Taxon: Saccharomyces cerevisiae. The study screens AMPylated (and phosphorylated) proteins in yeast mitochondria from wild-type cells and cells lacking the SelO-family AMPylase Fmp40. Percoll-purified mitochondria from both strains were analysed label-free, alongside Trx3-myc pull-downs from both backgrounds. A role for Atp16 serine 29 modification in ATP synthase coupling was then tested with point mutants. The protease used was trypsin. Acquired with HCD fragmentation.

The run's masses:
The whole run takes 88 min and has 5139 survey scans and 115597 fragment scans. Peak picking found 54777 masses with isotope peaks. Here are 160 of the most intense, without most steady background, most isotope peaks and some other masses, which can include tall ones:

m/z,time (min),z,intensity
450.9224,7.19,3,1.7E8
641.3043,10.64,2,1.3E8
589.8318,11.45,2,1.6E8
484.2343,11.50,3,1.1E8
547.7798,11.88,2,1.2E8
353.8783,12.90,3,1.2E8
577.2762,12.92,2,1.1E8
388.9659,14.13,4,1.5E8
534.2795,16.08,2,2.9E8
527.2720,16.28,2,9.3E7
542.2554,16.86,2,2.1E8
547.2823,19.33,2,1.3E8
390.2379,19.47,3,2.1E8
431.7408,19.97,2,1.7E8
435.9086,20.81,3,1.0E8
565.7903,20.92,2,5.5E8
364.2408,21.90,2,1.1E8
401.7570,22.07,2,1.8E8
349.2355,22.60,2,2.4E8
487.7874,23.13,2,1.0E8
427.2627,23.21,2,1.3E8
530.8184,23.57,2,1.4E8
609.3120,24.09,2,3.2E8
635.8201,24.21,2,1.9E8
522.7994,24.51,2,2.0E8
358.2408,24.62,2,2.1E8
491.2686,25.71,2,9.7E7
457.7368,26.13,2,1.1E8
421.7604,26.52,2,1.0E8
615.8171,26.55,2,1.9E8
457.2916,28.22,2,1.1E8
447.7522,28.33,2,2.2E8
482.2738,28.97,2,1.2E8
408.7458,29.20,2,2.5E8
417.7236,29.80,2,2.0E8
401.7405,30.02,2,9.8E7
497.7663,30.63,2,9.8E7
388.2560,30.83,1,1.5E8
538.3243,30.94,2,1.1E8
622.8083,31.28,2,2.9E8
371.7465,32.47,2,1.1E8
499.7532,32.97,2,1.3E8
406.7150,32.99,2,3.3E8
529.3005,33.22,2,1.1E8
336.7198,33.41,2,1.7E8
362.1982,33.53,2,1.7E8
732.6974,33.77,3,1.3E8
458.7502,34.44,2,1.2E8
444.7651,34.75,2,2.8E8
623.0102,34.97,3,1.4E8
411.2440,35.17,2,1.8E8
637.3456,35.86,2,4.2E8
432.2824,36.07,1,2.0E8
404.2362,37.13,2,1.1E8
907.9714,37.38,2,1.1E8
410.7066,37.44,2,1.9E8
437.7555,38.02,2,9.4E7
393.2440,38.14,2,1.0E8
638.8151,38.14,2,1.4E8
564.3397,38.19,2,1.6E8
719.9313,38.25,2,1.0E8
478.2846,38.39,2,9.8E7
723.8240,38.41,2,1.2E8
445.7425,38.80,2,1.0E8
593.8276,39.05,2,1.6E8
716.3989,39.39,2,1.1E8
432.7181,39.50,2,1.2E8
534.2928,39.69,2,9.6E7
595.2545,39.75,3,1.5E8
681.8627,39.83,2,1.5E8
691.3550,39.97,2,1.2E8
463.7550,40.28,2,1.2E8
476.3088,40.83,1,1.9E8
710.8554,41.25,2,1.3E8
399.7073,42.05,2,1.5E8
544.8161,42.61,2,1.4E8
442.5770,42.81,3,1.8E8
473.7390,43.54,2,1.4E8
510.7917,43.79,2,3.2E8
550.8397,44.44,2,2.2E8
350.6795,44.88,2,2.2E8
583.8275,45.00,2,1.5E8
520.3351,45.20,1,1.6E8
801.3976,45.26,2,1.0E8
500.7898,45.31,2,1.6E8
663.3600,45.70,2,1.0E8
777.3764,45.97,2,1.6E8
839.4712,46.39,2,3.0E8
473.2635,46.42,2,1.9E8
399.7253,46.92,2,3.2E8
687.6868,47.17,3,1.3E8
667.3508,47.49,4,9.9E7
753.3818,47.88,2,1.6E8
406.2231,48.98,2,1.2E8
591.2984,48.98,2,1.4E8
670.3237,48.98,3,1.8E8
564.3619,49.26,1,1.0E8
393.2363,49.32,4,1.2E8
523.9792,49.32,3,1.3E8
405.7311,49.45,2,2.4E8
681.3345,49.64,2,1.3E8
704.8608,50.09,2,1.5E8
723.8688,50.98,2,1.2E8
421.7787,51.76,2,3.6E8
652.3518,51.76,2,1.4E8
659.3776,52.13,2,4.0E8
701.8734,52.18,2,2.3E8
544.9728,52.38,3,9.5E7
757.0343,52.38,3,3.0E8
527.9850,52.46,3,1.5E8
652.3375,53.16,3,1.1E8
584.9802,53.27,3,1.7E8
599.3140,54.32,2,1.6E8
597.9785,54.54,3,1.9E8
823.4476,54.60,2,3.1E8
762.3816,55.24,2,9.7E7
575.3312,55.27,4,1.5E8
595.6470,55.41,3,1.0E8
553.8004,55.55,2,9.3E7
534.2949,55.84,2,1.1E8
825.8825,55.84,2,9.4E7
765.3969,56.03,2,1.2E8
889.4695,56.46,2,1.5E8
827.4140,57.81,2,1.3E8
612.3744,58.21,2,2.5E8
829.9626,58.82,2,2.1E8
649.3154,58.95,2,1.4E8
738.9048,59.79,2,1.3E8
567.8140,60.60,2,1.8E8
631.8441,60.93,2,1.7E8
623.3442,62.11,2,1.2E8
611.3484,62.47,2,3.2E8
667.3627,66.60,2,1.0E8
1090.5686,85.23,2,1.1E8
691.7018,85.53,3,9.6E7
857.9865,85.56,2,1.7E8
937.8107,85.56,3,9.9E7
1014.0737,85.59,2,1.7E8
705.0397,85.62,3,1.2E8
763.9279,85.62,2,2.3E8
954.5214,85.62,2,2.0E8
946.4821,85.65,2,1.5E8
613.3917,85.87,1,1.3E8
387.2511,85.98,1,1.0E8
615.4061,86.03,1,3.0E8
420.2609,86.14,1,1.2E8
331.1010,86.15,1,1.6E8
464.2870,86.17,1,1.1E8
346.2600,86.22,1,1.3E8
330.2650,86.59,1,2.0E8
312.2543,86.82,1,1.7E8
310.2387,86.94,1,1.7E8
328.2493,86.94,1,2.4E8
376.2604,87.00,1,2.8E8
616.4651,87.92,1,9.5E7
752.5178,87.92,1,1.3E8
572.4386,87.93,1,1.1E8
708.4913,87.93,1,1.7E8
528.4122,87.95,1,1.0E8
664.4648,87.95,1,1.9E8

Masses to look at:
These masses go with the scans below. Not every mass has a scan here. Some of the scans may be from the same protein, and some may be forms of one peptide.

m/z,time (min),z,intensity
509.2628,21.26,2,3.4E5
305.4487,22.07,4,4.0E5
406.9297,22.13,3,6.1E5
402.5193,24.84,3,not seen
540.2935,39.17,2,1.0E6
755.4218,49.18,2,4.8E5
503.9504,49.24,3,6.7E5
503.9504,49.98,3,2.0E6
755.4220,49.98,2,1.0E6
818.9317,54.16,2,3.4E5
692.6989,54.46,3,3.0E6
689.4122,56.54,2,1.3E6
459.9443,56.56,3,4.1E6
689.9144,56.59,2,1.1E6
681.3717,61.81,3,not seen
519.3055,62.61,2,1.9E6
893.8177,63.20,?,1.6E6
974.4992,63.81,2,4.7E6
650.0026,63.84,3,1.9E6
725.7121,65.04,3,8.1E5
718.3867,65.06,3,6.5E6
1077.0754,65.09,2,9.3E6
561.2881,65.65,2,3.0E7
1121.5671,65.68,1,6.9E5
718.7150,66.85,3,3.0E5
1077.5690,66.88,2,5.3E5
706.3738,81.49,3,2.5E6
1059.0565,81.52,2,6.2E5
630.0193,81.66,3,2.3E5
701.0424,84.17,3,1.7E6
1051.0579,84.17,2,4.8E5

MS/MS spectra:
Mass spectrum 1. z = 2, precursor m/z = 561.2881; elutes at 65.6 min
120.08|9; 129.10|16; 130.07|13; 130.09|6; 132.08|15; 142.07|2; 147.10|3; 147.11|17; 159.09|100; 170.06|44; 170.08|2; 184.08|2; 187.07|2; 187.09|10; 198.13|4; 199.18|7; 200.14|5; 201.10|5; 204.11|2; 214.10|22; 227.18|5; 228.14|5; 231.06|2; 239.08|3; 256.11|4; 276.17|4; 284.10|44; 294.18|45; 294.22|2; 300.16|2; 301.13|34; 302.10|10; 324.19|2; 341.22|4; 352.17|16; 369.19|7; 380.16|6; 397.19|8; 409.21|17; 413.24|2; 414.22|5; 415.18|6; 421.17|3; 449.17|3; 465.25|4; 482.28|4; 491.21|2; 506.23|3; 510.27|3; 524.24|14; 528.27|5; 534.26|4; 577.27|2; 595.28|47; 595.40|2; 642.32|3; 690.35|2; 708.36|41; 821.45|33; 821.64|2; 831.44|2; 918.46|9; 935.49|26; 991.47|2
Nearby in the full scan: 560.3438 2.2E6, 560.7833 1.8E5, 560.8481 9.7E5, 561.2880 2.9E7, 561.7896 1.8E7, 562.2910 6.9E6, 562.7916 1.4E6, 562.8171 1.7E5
First choice: WNLLADDFK
Est. probability: 0.99
Peaks accounted for:
159.09: immonium W
595.28: y5
294.18: y2
284.10: b2-NH3
708.36: y6
301.13: b2
821.45: y7
935.49: y8
147.11: y1
409.21: y3
129.10: y1-H2O
524.24: y4
302.10: int. ADD
918.46: y8-NH3
120.08: immonium F
397.19: b3-NH3
199.18: int. LL-CO
130.09: y1-NH3
414.22: b3
228.14: int. NL
227.18: int. LL
200.14: int. NL-CO
341.22: int. NLL
276.17: y2-H2O
510.27: b4-NH3
506.23: y4-H2O
449.17: int. ADDF
300.16: int. LAD
577.27: y5-H2O
413.24: int. LLAD
690.35: y6-H2O
231.06: int. DD

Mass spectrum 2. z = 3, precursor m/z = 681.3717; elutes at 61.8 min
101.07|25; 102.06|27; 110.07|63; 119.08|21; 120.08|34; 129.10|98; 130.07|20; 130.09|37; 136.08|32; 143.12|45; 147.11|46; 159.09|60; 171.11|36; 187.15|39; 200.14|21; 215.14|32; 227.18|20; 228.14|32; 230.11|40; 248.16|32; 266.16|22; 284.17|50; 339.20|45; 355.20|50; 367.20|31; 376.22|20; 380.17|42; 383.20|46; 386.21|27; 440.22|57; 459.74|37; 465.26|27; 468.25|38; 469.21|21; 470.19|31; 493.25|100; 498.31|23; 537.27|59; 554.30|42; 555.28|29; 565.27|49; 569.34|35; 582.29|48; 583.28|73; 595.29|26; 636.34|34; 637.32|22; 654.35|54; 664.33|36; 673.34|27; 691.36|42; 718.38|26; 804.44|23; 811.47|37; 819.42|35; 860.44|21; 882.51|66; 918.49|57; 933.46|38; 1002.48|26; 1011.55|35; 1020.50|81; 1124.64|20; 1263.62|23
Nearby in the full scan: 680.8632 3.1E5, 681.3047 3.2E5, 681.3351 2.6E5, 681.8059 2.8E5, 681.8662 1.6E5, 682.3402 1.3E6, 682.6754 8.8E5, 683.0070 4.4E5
First choice: AGHNIPTLNLEAELATLHK
Est. probability: 0.90
Peaks accounted for:
493.25: b5
129.10: y1-H2O
882.51: y8
110.07: immonium H
918.49: b9
284.17: y2
147.11: y1
554.30: y10-NH3 2+
691.36: b7
380.17: b4
130.09: y1-NH3
459.74: b9 2+
811.47: y7
1011.55: y9
569.34: y5
102.06: immonium E
673.34: b7-H2O
101.07: a2
498.31: y4
804.44: b8
266.16: y2-H2O
1124.64: y10

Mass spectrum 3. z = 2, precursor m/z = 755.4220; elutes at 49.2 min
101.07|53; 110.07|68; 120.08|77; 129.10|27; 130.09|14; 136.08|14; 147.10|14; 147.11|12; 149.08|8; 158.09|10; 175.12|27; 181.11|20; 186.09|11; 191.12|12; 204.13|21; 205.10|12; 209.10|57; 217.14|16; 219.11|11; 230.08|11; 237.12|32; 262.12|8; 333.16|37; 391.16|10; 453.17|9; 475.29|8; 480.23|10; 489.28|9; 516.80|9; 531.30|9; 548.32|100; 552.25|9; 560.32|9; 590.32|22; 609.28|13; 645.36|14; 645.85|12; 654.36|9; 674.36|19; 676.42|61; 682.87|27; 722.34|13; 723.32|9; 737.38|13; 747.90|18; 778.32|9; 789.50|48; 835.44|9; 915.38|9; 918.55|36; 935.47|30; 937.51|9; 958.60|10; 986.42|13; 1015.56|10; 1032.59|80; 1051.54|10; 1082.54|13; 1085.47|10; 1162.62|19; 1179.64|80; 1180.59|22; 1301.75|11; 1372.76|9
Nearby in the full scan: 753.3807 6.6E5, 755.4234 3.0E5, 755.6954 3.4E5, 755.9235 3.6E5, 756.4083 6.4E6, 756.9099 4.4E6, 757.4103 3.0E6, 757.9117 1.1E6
First choice: HAN(+0.98)EVGLLSITQVK
Est. probability: 0.85
Peaks accounted for:
110.07: immonium H
209.10: b2
101.07: immonium Q
129.10: y1-H2O
181.11: a2
130.09: y1-NH3
722.34: b7
609.28: b6
147.11: y1
1301.75: y12
958.60: y9
835.44: b8
1372.76: y13
552.25: b5
453.17: b4
475.29: y4

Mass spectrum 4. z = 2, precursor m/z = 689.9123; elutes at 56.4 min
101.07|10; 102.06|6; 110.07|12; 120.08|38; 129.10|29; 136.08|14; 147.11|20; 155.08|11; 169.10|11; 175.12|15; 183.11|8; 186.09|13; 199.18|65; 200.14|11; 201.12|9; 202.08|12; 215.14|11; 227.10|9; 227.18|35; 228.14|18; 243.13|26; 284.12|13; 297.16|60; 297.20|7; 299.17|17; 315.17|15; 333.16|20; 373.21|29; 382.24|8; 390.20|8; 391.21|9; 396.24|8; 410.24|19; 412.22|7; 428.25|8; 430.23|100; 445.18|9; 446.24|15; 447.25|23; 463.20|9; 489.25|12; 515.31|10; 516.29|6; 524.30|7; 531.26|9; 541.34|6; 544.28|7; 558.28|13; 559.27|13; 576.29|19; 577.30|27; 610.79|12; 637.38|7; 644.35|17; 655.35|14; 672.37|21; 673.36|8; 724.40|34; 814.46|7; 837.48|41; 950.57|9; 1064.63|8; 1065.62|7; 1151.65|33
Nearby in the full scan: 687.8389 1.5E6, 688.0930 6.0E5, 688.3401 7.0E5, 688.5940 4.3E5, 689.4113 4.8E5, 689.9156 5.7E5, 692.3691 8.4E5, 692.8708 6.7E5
First choice: LLSNLLSTFNKK picked at isotope +1
Est. probability: 0.99
Peaks accounted for:
199.18: a2
297.16: int. LSN-H2O
837.48: y7
120.08: immonium F
227.18: b2
724.40: y6
1151.65: y10
129.10: y1-H2O
147.11: y1
410.24: b4-H2O
315.17: int. LSN
950.57: y8
428.25: b4
637.38: y5
541.34: b5

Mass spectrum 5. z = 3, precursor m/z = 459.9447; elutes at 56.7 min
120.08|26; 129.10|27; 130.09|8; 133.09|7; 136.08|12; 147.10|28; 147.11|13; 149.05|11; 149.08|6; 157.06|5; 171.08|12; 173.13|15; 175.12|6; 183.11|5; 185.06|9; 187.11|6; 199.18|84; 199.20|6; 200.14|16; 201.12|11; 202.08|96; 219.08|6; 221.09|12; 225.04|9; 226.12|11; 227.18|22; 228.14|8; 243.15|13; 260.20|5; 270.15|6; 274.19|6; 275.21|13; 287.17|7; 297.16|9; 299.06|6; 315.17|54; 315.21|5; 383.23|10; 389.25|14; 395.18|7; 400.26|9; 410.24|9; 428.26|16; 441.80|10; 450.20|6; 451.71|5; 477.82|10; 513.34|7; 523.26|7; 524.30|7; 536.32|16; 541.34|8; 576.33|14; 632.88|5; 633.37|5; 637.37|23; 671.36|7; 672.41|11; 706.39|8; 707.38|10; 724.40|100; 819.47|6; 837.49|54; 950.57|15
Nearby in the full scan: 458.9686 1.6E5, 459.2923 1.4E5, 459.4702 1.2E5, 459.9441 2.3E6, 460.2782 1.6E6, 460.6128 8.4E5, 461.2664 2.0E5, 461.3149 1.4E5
First choice: LLSNLLSTFNKK
Est. probability: 0.99
Peaks accounted for:
724.40: y6
202.08: int. SN
199.18: a2
315.17: int. LSN
837.49: y7
129.10: y1-H2O
120.08: immonium F
637.37: y5
227.18: b2
536.32: y4
428.26: b4
200.14: int. NL-CO
950.57: y8
173.13: int. LS-CO
389.25: y3
576.33: y10 2+
243.15: int. NK
275.21: y2
147.11: y1
201.12: int. LS
707.38: y6-NH3
410.24: b4-H2O
297.16: int. LSN-H2O
400.26: a4
130.09: y1-NH3
541.34: b5
706.39: y6-H2O
228.14: int. NL
524.30: b5-NH3
819.47: y7-H2O
450.20: int. STFN
183.11: int. LS-H2O
632.88: y11 2+

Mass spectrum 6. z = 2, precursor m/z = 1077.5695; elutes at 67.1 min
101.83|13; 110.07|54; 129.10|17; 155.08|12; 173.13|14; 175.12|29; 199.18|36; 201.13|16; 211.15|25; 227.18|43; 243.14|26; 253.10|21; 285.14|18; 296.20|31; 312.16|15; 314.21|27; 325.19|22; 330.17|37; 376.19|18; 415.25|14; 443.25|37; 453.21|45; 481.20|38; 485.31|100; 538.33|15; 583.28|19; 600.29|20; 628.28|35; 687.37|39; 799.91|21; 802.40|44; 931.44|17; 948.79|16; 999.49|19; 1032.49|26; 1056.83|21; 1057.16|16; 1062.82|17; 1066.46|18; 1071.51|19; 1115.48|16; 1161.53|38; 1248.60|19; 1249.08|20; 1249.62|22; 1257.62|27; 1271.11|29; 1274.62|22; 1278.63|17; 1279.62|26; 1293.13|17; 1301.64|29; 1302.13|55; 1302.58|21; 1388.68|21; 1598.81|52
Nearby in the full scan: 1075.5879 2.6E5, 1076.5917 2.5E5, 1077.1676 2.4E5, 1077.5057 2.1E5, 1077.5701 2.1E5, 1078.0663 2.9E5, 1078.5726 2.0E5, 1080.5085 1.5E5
First choice: ILSLEPLNIETEN(+0.98)SDPQLK
Est. probability: 0.98
Peaks accounted for:
485.31: y4
1598.81: y14
802.40: y7
227.18: b2
687.37: y6
1161.53: y10
330.17: int. SLE
443.25: int. LSLE
199.18: a2
296.20: b3-H2O
314.21: b3
1032.49: y9
1274.62: y11
325.19: int. PLN
1388.68: y12
799.91: y14 2+
129.10: y1-H2O
931.44: y8
538.33: b5-H2O

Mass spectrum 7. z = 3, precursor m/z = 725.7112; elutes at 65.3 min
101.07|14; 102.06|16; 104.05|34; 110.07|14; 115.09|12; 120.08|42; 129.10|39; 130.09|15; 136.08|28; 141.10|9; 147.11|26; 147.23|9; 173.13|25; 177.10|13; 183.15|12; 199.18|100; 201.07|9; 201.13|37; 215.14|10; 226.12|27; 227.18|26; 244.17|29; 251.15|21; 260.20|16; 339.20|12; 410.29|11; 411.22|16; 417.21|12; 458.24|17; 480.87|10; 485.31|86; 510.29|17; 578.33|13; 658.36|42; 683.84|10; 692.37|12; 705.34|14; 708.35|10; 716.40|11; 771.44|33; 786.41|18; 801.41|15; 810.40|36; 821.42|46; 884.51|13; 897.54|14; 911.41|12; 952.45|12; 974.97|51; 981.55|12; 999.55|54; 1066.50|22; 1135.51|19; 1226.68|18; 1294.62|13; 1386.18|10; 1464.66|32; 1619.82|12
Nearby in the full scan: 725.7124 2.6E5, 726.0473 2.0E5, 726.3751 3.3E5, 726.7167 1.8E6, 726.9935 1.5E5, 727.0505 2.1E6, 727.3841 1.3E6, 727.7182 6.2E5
First choice: ILSLEPLNIETENSDPQLK plus a sodium ion in place of a proton (+21.982 Da), site not determined
Est. probability: 0.40
Peaks accounted for:
199.18: a2
485.31: y4
974.97: y17 2+
129.10: y1-H2O
810.40: y14 2+
227.18: b2
147.11: y1
102.06: immonium E
260.20: y2
130.09: y1-NH3
801.41: y7
705.34: y12 2+
101.07: immonium Q
339.20: int. PQL
952.45: y8
1619.82: y14

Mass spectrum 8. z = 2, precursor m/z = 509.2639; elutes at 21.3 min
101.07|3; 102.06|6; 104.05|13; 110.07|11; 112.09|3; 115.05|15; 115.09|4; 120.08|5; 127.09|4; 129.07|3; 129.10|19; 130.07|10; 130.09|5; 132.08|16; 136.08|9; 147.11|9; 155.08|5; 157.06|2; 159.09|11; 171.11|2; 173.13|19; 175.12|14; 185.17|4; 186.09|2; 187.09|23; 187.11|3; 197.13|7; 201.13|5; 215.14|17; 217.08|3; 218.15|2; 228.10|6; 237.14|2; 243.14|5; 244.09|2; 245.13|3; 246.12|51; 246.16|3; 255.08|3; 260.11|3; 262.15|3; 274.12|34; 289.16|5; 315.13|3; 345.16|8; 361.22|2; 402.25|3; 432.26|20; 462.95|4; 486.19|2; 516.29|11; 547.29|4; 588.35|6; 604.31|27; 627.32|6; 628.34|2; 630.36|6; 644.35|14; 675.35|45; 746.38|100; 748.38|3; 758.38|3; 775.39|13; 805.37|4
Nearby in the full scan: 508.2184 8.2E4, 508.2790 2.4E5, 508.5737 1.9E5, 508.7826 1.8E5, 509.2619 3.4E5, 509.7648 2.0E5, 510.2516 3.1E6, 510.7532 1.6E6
First choice: ELMQNINR
Est. probability: 0.99
Peaks accounted for:
215.14: a2
175.12: y1
644.35: y5
775.39: y6
104.05: immonium M
516.29: y4
102.06: a1
627.32: y5-NH3
243.14: b2
289.16: y2
112.09: immonium R-NH3
101.07: immonium Q
402.25: y3
Probable second peptide in the scan: SWAAGDAVSR [z=2] - y2 262.15, b2 274.12, b3 345.16, y3 361.22, y4 432.26, y5 547.29, y6 604.31, y7 675.35, y8 746.38

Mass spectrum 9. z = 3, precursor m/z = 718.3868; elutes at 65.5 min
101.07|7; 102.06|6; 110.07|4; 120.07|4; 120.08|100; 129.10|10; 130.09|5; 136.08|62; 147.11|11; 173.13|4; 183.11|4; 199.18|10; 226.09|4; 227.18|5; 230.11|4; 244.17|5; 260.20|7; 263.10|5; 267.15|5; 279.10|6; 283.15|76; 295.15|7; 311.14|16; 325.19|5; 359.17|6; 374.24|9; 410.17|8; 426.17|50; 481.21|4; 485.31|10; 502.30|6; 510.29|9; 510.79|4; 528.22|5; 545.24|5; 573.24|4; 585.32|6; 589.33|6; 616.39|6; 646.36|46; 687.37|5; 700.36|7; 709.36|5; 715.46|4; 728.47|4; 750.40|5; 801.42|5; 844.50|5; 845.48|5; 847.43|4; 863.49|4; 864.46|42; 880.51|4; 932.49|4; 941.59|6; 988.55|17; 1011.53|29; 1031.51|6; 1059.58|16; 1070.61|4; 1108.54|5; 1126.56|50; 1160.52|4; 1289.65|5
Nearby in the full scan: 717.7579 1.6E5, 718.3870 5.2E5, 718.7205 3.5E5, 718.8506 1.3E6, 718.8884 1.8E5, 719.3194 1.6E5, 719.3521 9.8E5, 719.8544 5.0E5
Relative to scan 6, this peptide measures about 0.99 Da lighter. Recurring here: scan 6's b2, y4 and y6. Moved by the same mass: scan 6's y7 to 801.42, y9 to 1031.51, y10 to 1160.52.
First choice: ILSLEPLNIETENSDPQLK
Est. probability: 0.90
Peaks accounted for:
1011.53: y18-H2O 2+
147.11: y1
199.18: a2
129.10: y1-H2O
485.31: y4
101.07: immonium Q
260.20: y2
1031.51: y9
102.06: immonium E
130.09: y1-NH3
801.42: y7
227.18: b2
687.37: y6
880.51: b8
1160.52: y10
863.49: b8-NH3
Probable second peptide in the scan: FYDFFAGSQNLK [z=2] - b2 311.14, y3 374.24, b3 426.17, y4 502.30, b4 573.24, y5 589.33, y6 646.36, y8 864.46, y10 1126.56

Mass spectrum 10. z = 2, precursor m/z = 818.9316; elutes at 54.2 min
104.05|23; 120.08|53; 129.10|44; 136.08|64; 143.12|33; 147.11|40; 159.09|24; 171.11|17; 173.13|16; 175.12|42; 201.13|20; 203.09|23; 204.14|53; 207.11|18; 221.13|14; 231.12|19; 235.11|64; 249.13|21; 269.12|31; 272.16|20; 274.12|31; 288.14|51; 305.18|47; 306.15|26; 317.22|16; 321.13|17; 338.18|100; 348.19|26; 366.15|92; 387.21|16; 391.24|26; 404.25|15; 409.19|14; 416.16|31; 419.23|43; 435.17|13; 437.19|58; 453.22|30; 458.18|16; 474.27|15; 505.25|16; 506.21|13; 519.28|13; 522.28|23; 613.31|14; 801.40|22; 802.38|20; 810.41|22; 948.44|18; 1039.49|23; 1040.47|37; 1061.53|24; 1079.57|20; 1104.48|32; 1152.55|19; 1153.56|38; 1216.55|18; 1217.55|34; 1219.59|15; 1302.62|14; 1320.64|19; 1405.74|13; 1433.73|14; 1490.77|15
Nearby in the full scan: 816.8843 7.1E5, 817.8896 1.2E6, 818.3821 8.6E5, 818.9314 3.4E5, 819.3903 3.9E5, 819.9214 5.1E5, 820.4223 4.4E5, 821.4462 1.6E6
First choice: TVMDRVDMITGTLGK
Est. probability: 0.99
Peaks accounted for:
204.14: y2
129.10: y1-H2O
147.11: y1
1061.53: b9
104.05: immonium M
810.41: parent-NH3 2+
201.13: b2
1320.64: b12
948.44: b8
173.13: a2
317.22: y3
1219.59: b11
1490.77: b14
1433.73: b13
1302.62: b12-H2O
1405.74: a13

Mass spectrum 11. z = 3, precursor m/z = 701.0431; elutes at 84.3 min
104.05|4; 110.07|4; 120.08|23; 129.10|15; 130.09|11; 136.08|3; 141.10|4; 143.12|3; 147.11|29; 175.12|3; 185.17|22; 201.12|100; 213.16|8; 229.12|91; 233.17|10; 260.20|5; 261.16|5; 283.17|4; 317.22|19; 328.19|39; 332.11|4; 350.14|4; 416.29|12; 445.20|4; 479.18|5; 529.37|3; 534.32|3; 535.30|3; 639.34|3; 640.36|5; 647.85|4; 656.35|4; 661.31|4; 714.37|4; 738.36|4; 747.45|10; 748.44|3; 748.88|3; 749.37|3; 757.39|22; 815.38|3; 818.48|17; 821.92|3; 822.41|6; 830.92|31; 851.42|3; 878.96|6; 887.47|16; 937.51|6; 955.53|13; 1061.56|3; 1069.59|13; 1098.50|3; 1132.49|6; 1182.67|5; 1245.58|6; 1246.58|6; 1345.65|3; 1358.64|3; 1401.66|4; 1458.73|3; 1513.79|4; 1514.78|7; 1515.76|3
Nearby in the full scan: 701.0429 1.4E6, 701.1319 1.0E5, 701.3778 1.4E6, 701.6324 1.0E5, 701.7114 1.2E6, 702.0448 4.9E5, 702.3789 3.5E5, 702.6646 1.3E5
First choice: DLVIFSDELNHASMIVGIK
Est. probability: 0.99
Peaks accounted for:
201.12: a2
229.12: b2
328.19: b3
830.92: y15 2+
147.11: y1
120.08: immonium F
185.17: int. LV-CO
757.39: y14 2+
317.22: y3
818.48: y8
887.47: y16 2+
129.10: y1-H2O
1069.59: y10
416.29: y4
130.09: y1-NH3
233.17: int. IF-CO
747.45: y7
213.16: int. LV
822.41: y15-NH3 2+
878.96: y16-NH3 2+
1182.67: y11
260.20: y2
261.16: int. IF
479.18: int. FSDE
445.20: int. SDEL
656.35: y12 2+
647.85: y12-NH3 2+
350.14: int. FSD
104.05: immonium M
110.07: immonium H
535.30: y10 2+
821.92: y15-H2O 2+
529.37: y5
748.88: y14-NH3 2+

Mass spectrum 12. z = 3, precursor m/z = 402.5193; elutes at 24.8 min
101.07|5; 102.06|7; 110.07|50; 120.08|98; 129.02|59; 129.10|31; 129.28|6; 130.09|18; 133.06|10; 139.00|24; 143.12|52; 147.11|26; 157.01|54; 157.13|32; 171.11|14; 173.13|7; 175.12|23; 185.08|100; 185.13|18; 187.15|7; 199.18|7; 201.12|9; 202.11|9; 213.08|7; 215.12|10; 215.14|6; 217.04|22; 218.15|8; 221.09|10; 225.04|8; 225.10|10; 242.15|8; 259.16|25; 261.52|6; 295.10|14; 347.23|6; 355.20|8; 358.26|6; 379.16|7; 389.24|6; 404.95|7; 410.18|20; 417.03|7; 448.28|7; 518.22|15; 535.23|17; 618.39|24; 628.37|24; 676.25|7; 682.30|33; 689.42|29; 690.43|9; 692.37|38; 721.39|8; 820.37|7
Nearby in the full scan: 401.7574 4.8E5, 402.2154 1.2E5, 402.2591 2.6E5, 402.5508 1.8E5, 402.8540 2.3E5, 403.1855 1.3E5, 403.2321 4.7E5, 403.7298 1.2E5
First choice: GLSEHFNMDR
Est. probability: 0.90
Peaks accounted for:
120.08: immonium F
143.12: a2
110.07: immonium H
682.30: y5
175.12: y1
410.18: y6 2+
535.23: y4
171.11: b2
102.06: immonium E

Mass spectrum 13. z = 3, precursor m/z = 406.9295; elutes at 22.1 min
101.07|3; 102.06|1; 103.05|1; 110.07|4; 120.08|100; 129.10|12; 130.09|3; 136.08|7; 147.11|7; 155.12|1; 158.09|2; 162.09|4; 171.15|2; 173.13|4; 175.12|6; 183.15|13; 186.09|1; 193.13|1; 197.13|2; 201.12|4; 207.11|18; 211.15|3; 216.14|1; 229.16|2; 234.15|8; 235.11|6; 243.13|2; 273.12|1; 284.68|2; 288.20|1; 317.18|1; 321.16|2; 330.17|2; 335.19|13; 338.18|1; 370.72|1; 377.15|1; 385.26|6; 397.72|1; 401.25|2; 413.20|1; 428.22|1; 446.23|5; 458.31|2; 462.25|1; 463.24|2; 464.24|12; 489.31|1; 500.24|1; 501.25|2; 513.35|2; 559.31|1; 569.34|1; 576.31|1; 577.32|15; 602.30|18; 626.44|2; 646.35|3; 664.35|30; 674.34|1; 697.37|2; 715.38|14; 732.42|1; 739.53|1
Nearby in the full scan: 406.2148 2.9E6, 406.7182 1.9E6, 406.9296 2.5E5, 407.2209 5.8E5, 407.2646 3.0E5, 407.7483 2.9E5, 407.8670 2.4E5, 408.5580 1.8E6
First choice: QITHLLKPLR
Est. probability: 0.90
Peaks accounted for:
175.12: y1
385.26: y3
110.07: immonium H
101.07: a1
513.35: y4
463.24: b4-NH3
626.44: y5
401.25: parent-NH3 3+
158.09: y1-NH3
489.31: y8 2+
576.31: b5-NH3
739.53: y6
193.13: y3 2+
462.25: b4-H2O
288.20: y2
Probable second peptide in the scan: FSIETSK [z=2] - y1 147.11, y2 234.15, b2 235.11, y3 335.19, y4 464.24, y5 577.32, y6 664.35

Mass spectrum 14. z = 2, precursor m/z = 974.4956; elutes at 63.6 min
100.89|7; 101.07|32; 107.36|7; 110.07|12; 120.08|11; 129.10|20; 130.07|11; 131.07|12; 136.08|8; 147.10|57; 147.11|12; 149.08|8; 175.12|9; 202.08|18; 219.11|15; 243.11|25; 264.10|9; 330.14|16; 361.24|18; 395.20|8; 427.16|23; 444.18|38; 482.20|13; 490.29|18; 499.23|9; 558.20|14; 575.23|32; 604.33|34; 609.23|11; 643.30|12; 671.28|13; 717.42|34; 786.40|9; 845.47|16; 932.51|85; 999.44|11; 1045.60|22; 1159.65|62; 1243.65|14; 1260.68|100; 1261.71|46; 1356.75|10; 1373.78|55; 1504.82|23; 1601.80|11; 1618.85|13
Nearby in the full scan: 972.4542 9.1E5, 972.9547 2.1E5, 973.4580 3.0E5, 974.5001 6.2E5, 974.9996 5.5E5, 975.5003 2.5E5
First choice: SNQNMLTNLSQLNETLK
Est. probability: 0.99
Peaks accounted for:
1260.68: y11
932.51: y8
1159.65: y10
1373.78: y12
444.18: b4
717.42: y6
604.33: y5
101.07: immonium Q
575.23: b5
243.11: int. NQ
427.16: b4-NH3
1504.82: y13
1045.60: y9
129.10: y1-H2O
202.08: b2
361.24: y3
490.29: y4
330.14: b3
845.47: y7
558.20: b5-NH3
1243.65: y11-NH3
1618.85: y14
671.28: b6-NH3
147.11: y1
999.44: b9-NH3
1601.80: y14-NH3
1356.75: y12-NH3

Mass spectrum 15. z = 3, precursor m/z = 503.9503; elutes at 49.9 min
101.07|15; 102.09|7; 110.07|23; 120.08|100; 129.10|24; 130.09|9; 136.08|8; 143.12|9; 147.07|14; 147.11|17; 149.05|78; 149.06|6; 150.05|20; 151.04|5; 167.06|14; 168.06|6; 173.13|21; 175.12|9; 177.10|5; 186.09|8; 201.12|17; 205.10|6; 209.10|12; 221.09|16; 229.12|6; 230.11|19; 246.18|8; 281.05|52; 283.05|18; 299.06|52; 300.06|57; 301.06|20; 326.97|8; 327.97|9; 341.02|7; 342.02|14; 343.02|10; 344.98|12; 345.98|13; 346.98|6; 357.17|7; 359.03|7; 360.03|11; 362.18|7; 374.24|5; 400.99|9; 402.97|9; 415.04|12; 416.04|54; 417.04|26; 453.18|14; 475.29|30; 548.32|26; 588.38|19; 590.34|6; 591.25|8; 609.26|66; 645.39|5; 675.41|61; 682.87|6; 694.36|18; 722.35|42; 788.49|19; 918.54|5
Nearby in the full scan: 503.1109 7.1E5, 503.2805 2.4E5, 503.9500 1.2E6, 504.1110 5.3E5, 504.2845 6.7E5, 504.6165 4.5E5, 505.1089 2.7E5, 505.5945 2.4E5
Same neutral mass as scan 3, in a different charge state. Recurring here: that scan's b2, b4, b6, b7, y1 and y4.
First choice: HAN(+0.98)EVGLLSITQVK
Est. probability: 0.95
Peaks accounted for:
609.26: b6
675.41: y6
722.35: b7
475.29: y4
129.10: y1-H2O
110.07: immonium H
588.38: y5
788.49: y7
694.36: a7
147.11: y1
101.07: immonium Q
453.18: b4
209.10: b2
130.09: y1-NH3
591.25: b6-H2O
246.18: y2
374.24: y3

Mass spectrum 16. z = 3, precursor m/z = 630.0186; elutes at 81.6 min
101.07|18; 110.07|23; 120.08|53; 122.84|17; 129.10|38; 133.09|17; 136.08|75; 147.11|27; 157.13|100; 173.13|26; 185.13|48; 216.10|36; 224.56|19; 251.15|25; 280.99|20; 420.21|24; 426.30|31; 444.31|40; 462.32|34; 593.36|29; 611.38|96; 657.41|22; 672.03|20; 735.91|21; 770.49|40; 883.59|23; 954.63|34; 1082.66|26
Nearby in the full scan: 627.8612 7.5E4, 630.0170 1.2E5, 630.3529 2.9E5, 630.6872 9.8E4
First choice: ALSQENYQAIIIHLFK
Est. probability: 0.90
Peaks accounted for:
157.13: a2
136.08: immonium Y
120.08: immonium F
185.13: b2
770.49: y6
129.10: y1-H2O
216.10: int. SQ
954.63: y8
147.11: y1
1082.66: y9
110.07: immonium H
883.59: y7
657.41: y5
735.91: y12-H2O 2+
101.07: immonium Q

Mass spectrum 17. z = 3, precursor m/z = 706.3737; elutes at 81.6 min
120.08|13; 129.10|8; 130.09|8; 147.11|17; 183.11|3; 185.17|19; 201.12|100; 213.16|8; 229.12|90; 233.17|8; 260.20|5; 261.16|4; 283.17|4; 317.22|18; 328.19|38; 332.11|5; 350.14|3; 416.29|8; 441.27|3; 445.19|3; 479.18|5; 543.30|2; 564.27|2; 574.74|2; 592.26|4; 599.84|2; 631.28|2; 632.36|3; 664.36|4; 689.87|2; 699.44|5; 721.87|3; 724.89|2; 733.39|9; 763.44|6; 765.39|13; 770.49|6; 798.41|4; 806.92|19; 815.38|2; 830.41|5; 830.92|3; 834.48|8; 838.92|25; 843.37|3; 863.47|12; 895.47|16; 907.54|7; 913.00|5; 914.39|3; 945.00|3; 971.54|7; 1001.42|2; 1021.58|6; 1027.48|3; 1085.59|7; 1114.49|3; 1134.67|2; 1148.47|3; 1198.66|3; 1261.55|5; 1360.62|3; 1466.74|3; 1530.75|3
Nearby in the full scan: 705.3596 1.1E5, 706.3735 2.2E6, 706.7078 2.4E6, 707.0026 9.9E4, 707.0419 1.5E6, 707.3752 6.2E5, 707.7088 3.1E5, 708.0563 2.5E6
Against scan 11, this peptide measures about 15.99 Da heavier. The peaks in common include that scan's b2, b3, y1, y2, y3 and y4. Shifted by that mass, divided by the ion's charge: scan 11's y7 to 763.44, y8 to 834.48, y10 to 1085.59, y10 2+ to 543.30, y11 to 1198.66.
First choice: DLVIFSDELNHASM(+15.99)IVGIK
Est. probability: 0.99
Peaks accounted for:
201.12: a2
229.12: b2
328.19: b3
838.92: y15 2+
185.17: int. LV-CO
806.92: y15-CH4SO 2+
317.22: y3
147.11: y1
895.47: y16 2+
120.08: immonium F
765.39: y14 2+
863.47: y16-CH4SO 2+
733.39: y14-CH4SO 2+
233.17: int. IF-CO
129.10: y1-H2O
834.48: y8
416.29: y4
213.16: int. LV
130.09: y1-NH3
1085.59: y10
971.54: y9
907.54: y9-CH4SO
1021.58: y10-CH4SO
763.44: y7
830.41: y15-NH3 2+
260.20: y2
913.00: y17-CH4SO 2+
332.11: int. SDE
479.18: int. FSDE
699.44: y7-CH4SO
261.16: int. IF
664.36: y12 2+
445.19: int. SDEL
945.00: y17 2+
1198.66: y11
441.27: b4
632.36: y12-CH4SO 2+
721.87: y13 2+
350.14: int. FSD
1134.67: y11-CH4SO
599.84: y11 2+
689.87: y13-CH4SO 2+
543.30: y10 2+

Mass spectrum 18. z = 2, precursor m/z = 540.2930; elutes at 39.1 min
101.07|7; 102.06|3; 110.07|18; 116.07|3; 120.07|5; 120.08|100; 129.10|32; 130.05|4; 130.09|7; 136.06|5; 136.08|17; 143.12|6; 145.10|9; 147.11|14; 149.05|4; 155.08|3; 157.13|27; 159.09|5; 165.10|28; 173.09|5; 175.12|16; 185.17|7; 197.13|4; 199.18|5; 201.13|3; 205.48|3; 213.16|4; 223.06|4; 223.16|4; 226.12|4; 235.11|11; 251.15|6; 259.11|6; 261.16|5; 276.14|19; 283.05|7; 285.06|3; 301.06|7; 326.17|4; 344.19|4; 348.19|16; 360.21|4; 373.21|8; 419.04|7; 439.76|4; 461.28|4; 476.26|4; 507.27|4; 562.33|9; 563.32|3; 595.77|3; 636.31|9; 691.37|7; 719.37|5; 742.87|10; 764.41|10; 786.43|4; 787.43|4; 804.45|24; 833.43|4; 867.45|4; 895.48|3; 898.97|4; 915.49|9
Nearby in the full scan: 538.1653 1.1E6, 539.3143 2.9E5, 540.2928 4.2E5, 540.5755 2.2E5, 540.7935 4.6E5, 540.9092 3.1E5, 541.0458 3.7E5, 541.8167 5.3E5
First choice: FQLETLSNK
Est. probability: 0.99
Peaks accounted for:
120.08: immonium F
129.10: y1-H2O
804.45: y7
276.14: b2
348.19: y3
147.11: y1
915.49: y8-NH3
562.33: y5
691.37: y6
130.09: y1-NH3
101.07: immonium Q
259.11: b2-NH3
261.16: y2
461.28: y4
326.17: int. LET-H2O
787.43: y7-NH3
786.43: y7-H2O
344.19: int. LET
102.06: immonium E

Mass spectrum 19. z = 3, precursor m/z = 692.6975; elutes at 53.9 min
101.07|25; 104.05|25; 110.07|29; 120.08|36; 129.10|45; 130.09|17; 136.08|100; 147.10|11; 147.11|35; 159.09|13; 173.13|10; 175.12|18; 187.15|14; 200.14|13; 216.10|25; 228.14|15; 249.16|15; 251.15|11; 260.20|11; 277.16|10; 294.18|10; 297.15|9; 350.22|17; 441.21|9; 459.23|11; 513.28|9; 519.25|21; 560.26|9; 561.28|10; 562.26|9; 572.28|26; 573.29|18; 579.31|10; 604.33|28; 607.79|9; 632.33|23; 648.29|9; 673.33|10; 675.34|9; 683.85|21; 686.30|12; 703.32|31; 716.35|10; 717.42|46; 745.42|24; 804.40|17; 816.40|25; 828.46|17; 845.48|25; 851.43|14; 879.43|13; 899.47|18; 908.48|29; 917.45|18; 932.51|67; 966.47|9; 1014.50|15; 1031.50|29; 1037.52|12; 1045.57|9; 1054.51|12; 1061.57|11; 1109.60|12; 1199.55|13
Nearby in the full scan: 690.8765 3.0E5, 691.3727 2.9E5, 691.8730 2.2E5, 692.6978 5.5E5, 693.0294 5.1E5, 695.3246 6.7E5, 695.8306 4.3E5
Against scan 14, this peptide measures about 128.09 Da heavier. The peaks in common include that scan's y1, y5, y6, y7 and y8. Moved by the same mass: scan 14's b4 to 572.28 (b5 here), b5 to 703.32 (b6 here).
First choice: KSNQNMLTNLSQLNETLK
Est. probability: 0.99
Peaks accounted for:
932.51: y8
717.42: y6
129.10: y1-H2O
147.11: y1
703.32: b6
1031.50: b9
604.33: y5
572.28: b5
104.05: immonium M
816.40: b7
101.07: immonium Q
845.48: y7
917.45: b8
828.46: y7-NH3
130.09: y1-NH3
686.30: b6-NH3
459.23: b8 2+
260.20: y2
607.79: b11-NH3 2+
441.21: b4-NH3
1045.57: y9

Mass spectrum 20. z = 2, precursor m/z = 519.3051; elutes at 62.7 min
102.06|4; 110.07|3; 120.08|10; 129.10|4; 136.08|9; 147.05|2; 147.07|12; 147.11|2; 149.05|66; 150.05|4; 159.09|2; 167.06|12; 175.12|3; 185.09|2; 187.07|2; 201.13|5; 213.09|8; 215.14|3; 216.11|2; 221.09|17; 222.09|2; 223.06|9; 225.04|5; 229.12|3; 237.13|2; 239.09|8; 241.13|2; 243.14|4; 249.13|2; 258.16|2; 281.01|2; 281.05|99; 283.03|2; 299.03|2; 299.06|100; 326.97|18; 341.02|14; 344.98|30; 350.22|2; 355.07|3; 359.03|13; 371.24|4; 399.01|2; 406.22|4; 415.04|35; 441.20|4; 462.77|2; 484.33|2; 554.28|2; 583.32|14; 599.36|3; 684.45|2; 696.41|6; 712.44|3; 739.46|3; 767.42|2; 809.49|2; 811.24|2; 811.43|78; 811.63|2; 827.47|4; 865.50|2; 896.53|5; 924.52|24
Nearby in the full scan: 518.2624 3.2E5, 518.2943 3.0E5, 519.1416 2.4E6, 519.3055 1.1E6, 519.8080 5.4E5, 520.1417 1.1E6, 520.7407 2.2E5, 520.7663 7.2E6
First choice: LLPDDLIT(-18.01)R
Est. probability: 0.90
Peaks accounted for:
811.43: y7
924.52: y8
371.24: y3
406.22: y7 2+
175.12: y1
599.36: y5
484.33: y4
554.28: b5
258.16: y2
462.77: y8 2+
241.13: y2-NH3

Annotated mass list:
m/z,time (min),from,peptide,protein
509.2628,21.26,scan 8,ELMQNINR,CBP1
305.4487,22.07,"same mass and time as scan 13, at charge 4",QITHLLKPLR,ADK2
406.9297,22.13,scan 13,QITHLLKPLR,ADK2
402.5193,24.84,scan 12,GLSEHFNMDR,LCB1
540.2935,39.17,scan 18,FQLETLSNK,CBP1
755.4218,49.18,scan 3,HAN(+0.98)EVGLLSITQVK,MIC60
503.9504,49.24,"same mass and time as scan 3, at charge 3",HAN(+0.98)EVGLLSITQVK,MIC60
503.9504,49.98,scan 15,HAN(+0.98)EVGLLSITQVK,MIC60
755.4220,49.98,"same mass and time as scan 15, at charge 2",HAN(+0.98)EVGLLSITQVK,MIC60
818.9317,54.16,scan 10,TVMDRVDMITGTLGK,HEM1
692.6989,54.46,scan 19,KSNQNMLTNLSQLNETLK,MIC60
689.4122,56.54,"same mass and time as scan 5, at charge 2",LLSNLLSTFNKK,MIC60
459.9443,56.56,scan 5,LLSNLLSTFNKK,MIC60
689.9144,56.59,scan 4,LLSNLLSTFNKK picked at isotope +1,MIC60
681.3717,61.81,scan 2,AGHNIPTLNLEAELATLHK,HEM1
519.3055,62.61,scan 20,LLPDDLIT(-18.01)R,ADK2
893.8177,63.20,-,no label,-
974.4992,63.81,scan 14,SNQNMLTNLSQLNETLK,MIC60
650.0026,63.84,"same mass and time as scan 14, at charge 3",SNQNMLTNLSQLNETLK,MIC60
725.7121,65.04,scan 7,"ILSLEPLNIETENSDPQLK and a sodium ion in place of a proton (+21.982 Da), position not fixed by the fragments (only a guess)","MIC60, if the peptide is right"
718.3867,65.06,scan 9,ILSLEPLNIETENSDPQLK,MIC60
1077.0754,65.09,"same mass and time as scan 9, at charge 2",ILSLEPLNIETENSDPQLK,MIC60
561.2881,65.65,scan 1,WNLLADDFK,MIC60
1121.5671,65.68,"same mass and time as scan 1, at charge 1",WNLLADDFK,MIC60
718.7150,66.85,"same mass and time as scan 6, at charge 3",ILSLEPLNIETEN(+0.98)SDPQLK,MIC60
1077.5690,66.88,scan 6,ILSLEPLNIETEN(+0.98)SDPQLK,MIC60
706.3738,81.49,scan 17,DLVIFSDELNHASM(+15.99)IVGIK,HEM1
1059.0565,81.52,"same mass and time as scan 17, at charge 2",DLVIFSDELNHASM(+15.99)IVGIK,HEM1
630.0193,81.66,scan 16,ALSQENYQAIIIHLFK,CBP1
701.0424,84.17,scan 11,DLVIFSDELNHASMIVGIK,HEM1
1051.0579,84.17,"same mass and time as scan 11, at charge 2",DLVIFSDELNHASMIVGIK,HEM1

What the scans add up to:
- Scans 1, 3, 4, 5, 6, 9, 14, 15 and 19: 6 peptides of MICOS complex subunit MIC60 (MIC60, P36112). These scans cover residues 129-147, 177-194, 265-278, 359-370 and 434-442 of its 540 residues. Scan 7 may belong here too.
- Scans 2, 10, 11 and 17: 3 peptides of 5-aminolevulinate synthase, mitochondrial (HEM1, P09950). These scans cover residues 154-172, 199-217 and 323-337 of its 548 residues.
- Scans 8, 16 and 18: 3 peptides of Cytochrome B pre-mRNA-processing protein 1 (CBP1, P07252). These scans cover residues 226-234, 366-373 and 419-434 of its 654 residues.
- Scans 13 and 20: 2 peptides of GTP:AMP phosphotransferase, mitochondrial (ADK2, P26364). These scans cover residues 7-16 and 73-81 of its 225 residues.